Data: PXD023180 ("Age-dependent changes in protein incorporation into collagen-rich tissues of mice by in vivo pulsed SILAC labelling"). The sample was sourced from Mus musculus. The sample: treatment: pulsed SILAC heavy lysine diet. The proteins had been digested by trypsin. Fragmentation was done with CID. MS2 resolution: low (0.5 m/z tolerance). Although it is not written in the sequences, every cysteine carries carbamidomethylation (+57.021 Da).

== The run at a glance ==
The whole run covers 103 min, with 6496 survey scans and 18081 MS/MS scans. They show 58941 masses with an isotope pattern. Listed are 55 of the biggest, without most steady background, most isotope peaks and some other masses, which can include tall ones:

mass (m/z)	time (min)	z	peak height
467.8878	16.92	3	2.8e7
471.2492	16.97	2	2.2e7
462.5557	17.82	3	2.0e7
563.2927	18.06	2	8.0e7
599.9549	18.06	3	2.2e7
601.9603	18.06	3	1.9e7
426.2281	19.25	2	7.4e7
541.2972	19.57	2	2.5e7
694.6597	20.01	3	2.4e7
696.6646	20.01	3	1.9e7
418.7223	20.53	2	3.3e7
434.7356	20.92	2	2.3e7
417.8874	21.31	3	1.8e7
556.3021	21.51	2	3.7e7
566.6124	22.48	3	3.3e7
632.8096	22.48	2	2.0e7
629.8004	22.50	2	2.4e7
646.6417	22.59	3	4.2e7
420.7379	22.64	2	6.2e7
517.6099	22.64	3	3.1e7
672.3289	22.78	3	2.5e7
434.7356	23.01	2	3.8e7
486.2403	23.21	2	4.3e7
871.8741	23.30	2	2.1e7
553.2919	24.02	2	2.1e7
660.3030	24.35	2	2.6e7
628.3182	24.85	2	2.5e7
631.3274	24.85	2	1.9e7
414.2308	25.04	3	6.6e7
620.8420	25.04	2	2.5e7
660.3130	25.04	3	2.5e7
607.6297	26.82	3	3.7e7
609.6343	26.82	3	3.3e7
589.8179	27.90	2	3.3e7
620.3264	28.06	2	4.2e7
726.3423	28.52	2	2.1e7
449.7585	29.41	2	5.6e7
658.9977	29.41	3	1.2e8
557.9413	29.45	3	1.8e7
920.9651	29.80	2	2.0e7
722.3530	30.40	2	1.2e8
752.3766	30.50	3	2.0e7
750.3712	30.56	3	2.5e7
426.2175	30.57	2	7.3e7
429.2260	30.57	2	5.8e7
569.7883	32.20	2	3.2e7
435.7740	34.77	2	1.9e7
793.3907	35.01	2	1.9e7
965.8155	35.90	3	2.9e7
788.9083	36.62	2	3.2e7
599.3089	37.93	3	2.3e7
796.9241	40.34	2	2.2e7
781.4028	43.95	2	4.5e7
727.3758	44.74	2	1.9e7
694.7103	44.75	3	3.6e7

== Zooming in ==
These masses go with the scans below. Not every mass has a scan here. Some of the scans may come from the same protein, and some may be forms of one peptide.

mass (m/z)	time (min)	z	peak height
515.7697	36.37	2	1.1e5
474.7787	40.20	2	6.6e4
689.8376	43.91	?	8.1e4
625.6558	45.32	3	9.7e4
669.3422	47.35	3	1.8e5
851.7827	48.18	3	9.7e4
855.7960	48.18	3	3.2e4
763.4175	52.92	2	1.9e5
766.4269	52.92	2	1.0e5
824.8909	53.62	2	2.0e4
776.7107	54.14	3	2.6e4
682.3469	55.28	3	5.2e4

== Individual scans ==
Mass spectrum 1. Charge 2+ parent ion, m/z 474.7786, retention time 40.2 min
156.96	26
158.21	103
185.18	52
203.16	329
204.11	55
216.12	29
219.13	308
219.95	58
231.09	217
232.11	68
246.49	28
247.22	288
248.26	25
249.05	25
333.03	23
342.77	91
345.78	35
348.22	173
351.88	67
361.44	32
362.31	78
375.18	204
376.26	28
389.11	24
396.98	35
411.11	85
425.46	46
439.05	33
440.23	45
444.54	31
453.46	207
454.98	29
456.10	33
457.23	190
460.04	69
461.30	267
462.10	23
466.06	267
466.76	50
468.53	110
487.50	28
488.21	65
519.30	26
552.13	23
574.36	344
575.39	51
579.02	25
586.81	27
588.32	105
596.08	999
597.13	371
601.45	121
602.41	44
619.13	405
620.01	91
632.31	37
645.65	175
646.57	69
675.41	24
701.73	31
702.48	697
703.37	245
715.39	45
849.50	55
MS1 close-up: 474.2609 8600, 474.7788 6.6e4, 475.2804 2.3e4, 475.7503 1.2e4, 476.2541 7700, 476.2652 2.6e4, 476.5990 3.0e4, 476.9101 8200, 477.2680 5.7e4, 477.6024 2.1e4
Assigned peaks:
y2-H2O	216.12
a2	219.13
y4 2+	231.09
b2	247.22
y6-H2O 2+	342.77
y3	348.22
b3	375.18
b3 iso1	376.26
y4	461.30
y4 iso1	462.10
p-H2O 2+	466.06
y5	574.36
y5 iso1	575.39
b5	601.45
b5 iso1	602.41
y6	702.48
y6 iso1	703.37
b6	715.39
y7	849.50
Sequence: VFQILNSK (firm)

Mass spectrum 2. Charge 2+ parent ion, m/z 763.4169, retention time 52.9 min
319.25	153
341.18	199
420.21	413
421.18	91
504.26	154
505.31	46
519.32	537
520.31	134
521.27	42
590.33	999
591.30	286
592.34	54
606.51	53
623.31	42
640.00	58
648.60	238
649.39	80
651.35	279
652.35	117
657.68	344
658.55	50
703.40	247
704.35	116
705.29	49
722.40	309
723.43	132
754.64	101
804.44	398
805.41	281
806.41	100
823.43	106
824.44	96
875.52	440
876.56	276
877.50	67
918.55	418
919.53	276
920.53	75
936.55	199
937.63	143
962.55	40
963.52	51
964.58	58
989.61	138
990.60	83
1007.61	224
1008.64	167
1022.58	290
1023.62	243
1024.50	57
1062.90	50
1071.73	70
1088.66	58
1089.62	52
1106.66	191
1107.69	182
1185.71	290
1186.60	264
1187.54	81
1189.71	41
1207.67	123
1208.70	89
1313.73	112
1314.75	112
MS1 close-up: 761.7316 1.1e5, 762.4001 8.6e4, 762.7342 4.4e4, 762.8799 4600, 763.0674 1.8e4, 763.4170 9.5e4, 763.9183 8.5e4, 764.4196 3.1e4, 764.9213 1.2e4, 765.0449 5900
Assigned peaks:
y3	319.25
b3	341.18
y4	420.21
y4 iso1	421.18
b4	504.26
b4 iso1	505.31
y5	519.32
y5 iso1	520.31
y6	590.33
y6 iso1	591.30
a5	623.31
b5	651.35
b5 iso1	652.35
y12 2+	657.68
y7	703.40
b6	722.40
b6 iso1	723.43
p-H2O 2+	754.64
y8	804.44
b7	823.43
y9	875.52
y9 iso1	876.56
b8-H2O	918.55
b8	936.55
b8 iso1	937.63
b9-H2O	989.61
b9	1007.61
b9 iso1	1008.64
y10	1022.58
b10-H2O	1088.66
b10	1106.66
y11	1185.71
y11 iso1	1186.60
b11-H2O	1189.71
b11	1207.67
b11 iso1	1208.70
y12	1313.73
y12 iso1	1314.75
Sequence: VIQYFATIAVTGDK (firm)

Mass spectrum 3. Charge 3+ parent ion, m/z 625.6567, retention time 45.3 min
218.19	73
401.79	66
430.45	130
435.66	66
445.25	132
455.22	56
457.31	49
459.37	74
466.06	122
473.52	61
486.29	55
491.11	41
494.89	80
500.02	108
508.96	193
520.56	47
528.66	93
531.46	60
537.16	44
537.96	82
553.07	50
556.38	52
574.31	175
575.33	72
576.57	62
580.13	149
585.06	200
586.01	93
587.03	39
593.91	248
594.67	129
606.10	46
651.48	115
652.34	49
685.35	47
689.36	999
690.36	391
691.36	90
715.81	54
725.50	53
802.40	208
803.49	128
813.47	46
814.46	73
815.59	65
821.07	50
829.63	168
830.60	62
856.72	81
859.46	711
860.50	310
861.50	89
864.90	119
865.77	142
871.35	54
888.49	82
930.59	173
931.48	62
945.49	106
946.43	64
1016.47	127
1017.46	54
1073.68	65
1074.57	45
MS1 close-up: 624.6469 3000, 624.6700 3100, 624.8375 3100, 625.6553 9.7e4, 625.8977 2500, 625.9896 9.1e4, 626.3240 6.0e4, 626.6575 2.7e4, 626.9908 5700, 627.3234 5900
Assigned peaks:
y2	218.19
y7 2+	401.79
y8 2+	430.45
y4	445.25
b4	455.22
y9 2+	466.06
b9 2+	508.96
y10 2+	531.46
b5	556.38
y5	574.31
y5 iso1	575.33
b11 2+	593.91
b12 2+ or y12-H2O 2+	651.48
b6	685.35
y6	689.36
y6 iso1	690.36
b13 2+	715.81
y7	802.40
y7 iso1	803.49
b7	814.46
b15 2+	829.63
y8	859.46
y8 iso1	860.50
b16 2+	864.90
y16 2+	888.49
y9	930.59
y9 iso1	931.48
b8	945.49
b8 iso1	946.43
b9	1016.47
b9 iso1	1017.46
b10	1073.68
b10 iso1	1074.57
Sequence: VKNLTEEMAGLDENIAK (firm)

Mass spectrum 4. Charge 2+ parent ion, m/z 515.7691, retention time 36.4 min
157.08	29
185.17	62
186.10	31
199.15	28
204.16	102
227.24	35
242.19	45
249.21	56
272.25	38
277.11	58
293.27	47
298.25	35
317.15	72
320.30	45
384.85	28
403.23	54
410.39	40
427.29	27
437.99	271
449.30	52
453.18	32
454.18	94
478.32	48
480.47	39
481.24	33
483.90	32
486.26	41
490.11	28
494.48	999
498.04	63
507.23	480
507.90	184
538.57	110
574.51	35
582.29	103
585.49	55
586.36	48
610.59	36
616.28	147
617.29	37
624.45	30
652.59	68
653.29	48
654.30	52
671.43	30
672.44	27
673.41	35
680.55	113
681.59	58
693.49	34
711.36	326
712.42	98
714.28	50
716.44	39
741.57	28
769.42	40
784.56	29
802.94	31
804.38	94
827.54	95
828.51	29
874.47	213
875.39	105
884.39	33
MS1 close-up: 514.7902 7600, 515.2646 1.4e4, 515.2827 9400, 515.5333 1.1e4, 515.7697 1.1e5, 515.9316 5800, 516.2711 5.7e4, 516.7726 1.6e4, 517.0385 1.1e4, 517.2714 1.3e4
Assigned peaks:
b1	157.08
y2	204.16
y3	317.15
y7 2+	437.99
b3	449.30
y4	454.18
p-H2O 2+	507.23
y5	582.29
y6	711.36
y6 iso1	712.42
b5	714.28
b6	827.54
b6 iso1	828.51
y7	874.47
y7 iso1	875.39
b7	884.39
Sequence: (carb)-LYEQHLGK (good)

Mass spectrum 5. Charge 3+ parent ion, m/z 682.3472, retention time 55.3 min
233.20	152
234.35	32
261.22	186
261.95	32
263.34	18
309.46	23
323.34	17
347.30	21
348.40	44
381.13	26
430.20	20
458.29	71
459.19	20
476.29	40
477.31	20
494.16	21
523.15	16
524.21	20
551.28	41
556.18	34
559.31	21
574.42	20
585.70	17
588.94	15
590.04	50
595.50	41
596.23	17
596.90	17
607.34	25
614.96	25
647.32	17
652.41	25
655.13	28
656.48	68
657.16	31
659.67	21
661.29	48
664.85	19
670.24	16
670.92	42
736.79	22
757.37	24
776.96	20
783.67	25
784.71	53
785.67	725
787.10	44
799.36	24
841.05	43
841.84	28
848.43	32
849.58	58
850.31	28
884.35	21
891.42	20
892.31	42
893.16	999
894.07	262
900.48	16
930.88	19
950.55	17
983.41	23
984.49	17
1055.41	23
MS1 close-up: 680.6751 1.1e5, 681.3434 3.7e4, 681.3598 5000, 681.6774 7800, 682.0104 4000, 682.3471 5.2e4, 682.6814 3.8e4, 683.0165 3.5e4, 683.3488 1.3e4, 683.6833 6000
Assigned peaks:
a2	233.20
b2	261.22
b4-H2O	458.29
b4-H2O iso1	459.19
y5	551.28
b10 2+	574.42
y6	652.41
y14 2+	785.67
y7	799.36
b7	848.43
y15 2+	849.58
y16 2+	893.16
Sequence: FLSQPFQVAEVFTGHM(ox)GK(+6) (good)

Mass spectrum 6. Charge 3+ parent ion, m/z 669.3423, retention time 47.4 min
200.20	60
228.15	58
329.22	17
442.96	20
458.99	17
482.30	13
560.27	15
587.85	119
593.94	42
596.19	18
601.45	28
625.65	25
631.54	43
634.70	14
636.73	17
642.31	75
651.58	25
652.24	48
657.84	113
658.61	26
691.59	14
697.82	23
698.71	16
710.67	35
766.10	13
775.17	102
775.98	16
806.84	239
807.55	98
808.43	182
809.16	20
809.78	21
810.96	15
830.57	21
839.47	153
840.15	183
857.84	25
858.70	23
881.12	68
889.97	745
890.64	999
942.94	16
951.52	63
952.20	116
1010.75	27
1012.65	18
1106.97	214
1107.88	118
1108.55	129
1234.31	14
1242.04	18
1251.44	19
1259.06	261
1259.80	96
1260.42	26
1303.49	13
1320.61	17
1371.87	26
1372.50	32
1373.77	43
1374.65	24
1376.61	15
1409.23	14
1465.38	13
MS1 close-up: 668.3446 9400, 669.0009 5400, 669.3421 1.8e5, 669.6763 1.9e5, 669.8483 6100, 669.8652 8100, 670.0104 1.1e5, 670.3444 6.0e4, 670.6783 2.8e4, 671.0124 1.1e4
Assigned peaks:
a2	200.20
b2	228.15
y16-H2O 3+	587.85
y16 3+	593.94
y17 3+	631.54
y13 2+	710.67
y14 2+	775.17
y15-H2O 2+	830.57
y15 2+	839.47
y16-H2O 2+	881.12
y16 2+	889.97
Sequence: NLTEEM(ox)AGLDENIAKLTK (good)

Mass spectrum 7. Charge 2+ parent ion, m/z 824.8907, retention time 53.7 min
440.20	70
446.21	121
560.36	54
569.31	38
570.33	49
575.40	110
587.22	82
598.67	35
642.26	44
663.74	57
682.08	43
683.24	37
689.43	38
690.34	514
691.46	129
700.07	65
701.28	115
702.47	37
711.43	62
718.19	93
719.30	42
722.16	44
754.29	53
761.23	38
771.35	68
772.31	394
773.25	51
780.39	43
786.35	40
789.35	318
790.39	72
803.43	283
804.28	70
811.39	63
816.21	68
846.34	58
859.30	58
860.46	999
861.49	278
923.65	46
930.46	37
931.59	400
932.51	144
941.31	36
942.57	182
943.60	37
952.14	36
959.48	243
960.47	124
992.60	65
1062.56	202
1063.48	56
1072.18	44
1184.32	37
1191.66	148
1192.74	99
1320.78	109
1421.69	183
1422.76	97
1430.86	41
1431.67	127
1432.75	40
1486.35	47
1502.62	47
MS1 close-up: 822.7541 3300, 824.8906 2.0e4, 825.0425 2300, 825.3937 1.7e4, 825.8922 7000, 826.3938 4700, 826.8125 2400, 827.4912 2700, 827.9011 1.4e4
Assigned peaks:
b4-H2O	440.20
y4	446.21
b5-H2O	569.31
b5-NH3	570.33
y5	575.40
b5	587.22
y6	690.34
y6 iso1	691.46
b6-NH3	701.28
b6-NH3 iso1	702.47
y13 2+	711.43
b6	718.19
b6 iso1	719.30
b7-H2O	771.35
b7-NH3	772.31
b7-NH3 iso1	773.25
y7-NH3	786.35
b7	789.35
b7 iso1	790.39
y7	803.43
y7 iso1	804.28
b8	846.34
y8	860.46
y8 iso1	861.49
y9	931.59
y9 iso1	932.51
b9-NH3	942.57
b9-NH3 iso1	943.60
b9	959.48
b9 iso1	960.47
y10	1062.56
y10 iso1	1063.48
y11	1191.66
y11 iso1	1192.74
y12	1320.78
y13	1421.69
y13 iso1	1422.76
b13	1431.67
b13 iso1	1432.75
b14	1502.62
Sequence: NLTEEMAGLDEN(deam)IAK (good)

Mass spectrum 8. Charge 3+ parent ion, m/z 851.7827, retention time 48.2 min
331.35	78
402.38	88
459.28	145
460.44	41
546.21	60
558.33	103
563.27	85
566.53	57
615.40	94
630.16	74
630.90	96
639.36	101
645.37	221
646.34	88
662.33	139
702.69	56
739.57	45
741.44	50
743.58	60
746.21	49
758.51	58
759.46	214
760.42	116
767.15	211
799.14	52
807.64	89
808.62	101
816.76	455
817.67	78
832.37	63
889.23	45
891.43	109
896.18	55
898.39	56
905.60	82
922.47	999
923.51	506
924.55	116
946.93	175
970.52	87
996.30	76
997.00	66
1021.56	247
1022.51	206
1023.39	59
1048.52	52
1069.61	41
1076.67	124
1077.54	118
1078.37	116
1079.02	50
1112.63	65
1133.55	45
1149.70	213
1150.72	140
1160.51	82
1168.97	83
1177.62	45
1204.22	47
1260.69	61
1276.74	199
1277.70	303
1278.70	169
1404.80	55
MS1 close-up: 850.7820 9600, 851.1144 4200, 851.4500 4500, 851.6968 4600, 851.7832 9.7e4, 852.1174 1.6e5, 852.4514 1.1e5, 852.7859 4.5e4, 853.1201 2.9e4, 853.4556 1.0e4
Assigned peaks:
y3	331.35
y4	402.38
y5	459.28
y5 iso1	460.44
b5-NH3	546.21
y6	558.33
b5	563.27
y7	645.37
y7 iso1	646.34
b6	662.33
y14 2+	739.57
y8-H2O	741.44
y8	759.46
y8 iso1	760.42
b14 2+	767.15
b15-H2O 2+	807.64
b15 2+	816.76
b8	891.43
y17 2+	896.18
y9	922.47
y9 iso1	923.51
y18 2+ or b17-NH3 2+	946.93
y19 2+	996.30
y10	1021.56
b20 2+ or b10	1076.67
y11	1149.70
y11 iso1	1150.72
b11-NH3	1160.51
b22 2+	1168.97
b11	1177.62
b23 2+	1204.22
y12-NH3	1260.69
b12	1276.74
y12	1277.70
y12 iso1	1278.70
b13	1404.80
Sequence: VGNEYVTKGQTVQQVYNSVGALAK (firm)

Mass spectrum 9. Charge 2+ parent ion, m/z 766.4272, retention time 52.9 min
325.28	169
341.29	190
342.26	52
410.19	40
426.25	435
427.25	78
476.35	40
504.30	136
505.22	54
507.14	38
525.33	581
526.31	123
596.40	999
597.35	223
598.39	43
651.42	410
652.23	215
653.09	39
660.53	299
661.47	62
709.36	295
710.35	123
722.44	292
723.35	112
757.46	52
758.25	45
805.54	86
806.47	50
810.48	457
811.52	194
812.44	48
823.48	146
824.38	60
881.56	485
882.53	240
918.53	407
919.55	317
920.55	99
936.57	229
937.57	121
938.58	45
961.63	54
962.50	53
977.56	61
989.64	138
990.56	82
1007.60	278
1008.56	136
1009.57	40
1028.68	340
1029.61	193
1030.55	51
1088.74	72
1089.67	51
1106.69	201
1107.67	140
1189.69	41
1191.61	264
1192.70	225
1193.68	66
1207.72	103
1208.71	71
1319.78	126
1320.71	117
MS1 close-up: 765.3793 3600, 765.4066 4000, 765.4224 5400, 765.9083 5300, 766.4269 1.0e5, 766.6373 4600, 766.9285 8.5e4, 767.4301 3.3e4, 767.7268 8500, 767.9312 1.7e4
Compared with scan 2, the neutral mass is about 6.02 Da heavier. The peaks in common include scan 2's b4, b5, b6, b7, b8, b9, b10 and b11. Shifted by that mass: that scan's y3 to 325.28, y4 to 426.25, y5 to 525.33, y6 to 596.40, y7 to 709.36.
Assigned peaks:
y3	325.28
b3	341.29
y4	426.25
y4 iso1	427.25
a4	476.35
b4	504.30
b4 iso1	505.22
y5	525.33
y5 iso1	526.31
y6	596.40
y6 iso1	597.35
b5	651.42
b5 iso1	652.23
y12 2+	660.53
y7	709.36
y7 iso1	710.35
b6	722.44
b6 iso1	723.35
p-H2O 2+	757.46
b7-H2O	805.54
y8	810.48
y8 iso1	811.52
b7	823.48
b7 iso1	824.38
y9	881.56
y9 iso1	882.53
b8-H2O	918.53
b8	936.57
b8 iso1	937.57
b9-H2O	989.64
b9	1007.60
b9 iso1	1008.56
y10	1028.68
y10 iso1	1029.61
b10-H2O	1088.74
b10	1106.69
b10 iso1	1107.67
b11-H2O	1189.69
y11	1191.61
y11 iso1	1192.70
b11	1207.72
b11 iso1	1208.71
y12	1319.78
y12 iso1	1320.71
Sequence: VIQYFATIAVTGDK(+6) (firm)

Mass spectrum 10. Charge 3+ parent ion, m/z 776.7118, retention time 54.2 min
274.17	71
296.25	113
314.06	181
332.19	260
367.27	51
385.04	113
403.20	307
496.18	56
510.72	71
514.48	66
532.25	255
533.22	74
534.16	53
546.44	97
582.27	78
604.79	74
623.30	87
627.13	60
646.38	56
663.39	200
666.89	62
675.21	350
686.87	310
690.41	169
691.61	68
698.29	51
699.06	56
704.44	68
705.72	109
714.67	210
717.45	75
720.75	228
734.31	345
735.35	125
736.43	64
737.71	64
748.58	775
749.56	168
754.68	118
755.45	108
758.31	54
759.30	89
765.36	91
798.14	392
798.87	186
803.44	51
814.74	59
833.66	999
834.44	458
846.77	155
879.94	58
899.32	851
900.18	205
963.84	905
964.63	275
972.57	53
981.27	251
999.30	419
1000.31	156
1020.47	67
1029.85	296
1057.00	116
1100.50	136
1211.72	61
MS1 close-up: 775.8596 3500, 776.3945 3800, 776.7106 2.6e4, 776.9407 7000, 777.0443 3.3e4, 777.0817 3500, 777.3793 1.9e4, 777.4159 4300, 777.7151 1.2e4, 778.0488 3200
Assigned peaks:
b3-H2O	314.06
b3	332.19
b4	403.20
b5	532.25
b5 iso1	533.22
y9 2+	546.44
b6	663.39
y12 2+	675.21
b7	734.31
b7 iso1	735.35
y13 2+	748.58
y14 2+	798.14
y15 2+	833.66
y16 2+	899.32
y17 2+	963.84
y18 2+	999.30
y19 2+	1057.00
y20 2+	1100.50
Sequence: (ac)-SSDAEMAVFGEAAPYLRKSEK (firm)

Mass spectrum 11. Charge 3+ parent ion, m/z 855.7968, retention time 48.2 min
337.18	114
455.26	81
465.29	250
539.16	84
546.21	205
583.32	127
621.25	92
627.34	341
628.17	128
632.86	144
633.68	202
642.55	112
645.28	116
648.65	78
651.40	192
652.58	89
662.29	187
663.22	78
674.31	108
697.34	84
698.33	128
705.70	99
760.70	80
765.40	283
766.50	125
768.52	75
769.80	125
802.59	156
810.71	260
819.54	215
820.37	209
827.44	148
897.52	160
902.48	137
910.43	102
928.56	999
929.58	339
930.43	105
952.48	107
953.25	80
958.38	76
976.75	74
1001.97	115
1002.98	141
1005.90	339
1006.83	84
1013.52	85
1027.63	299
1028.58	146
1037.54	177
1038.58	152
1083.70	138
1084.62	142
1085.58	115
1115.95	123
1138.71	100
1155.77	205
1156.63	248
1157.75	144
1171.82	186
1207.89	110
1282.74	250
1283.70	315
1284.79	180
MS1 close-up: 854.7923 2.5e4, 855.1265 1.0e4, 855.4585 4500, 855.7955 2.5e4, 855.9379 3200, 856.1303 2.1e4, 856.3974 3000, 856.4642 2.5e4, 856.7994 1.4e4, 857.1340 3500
Assigned peaks:
y3	337.18
y5	465.29
b5-NH3	546.21
b12-H2O 2+	632.86
y12 2+	642.55
b6-NH3	645.28
y7	651.40
y7 iso1	652.58
b6	662.29
b6 iso1	663.22
y8	765.40
y8 iso1	766.50
b15 2+	819.54
b8	897.52
y9	928.56
y9 iso1	929.58
y18 2+	952.48
b17 2+	958.38
b18 2+ or y19 2+	1001.97
y10	1027.63
y10 iso1	1028.58
y20 2+	1083.70
y11	1155.77
b22 2+	1171.82
b12	1282.74
y12	1283.70
y12 iso1	1284.79
Sequence: VGNEYVTK(+6)GQTVQQVYNSVGALAK(+6) (firm)

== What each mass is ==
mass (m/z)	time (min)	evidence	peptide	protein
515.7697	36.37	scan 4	(carb)-LYEQHLGK	Myh4 (or a close relative)
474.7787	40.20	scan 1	VFQILNSK	Far2
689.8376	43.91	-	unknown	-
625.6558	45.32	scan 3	VKNLTEEMAGLDENIAK	Myh4 (or a close relative)
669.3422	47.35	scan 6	NLTEEM(ox)AGLDENIAKLTK	Myh4 (or a close relative)
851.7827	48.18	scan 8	VGNEYVTKGQTVQQVYNSVGALAK	Myh4 (or a close relative)
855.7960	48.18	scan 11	VGNEYVTK(+6)GQTVQQVYNSVGALAK(+6)	Myh4 (or a close relative)
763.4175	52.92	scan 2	VIQYFATIAVTGDK	Myh4 (or a close relative)
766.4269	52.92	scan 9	VIQYFATIAVTGDK(+6)	Myh4 (or a close relative)
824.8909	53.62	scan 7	NLTEEMAGLDEN(deam)IAK	Myh4 (or a close relative)
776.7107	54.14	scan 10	(ac)-SSDAEMAVFGEAAPYLRKSEK	Myh4 (or a close relative)
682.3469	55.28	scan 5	FLSQPFQVAEVFTGHM(ox)GK(+6)	Atp5f1b

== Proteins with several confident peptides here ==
- Scans 2, 3, 4, 6, 7, 8, 9, 10 and 11: 7 peptides of Myosin-4 (Myh4, Q5SX39). These scans cover residues 2-22, 192-205, 409-432, 555-562 and 979-998 of its 1939 residues. Each could also come from a close relative.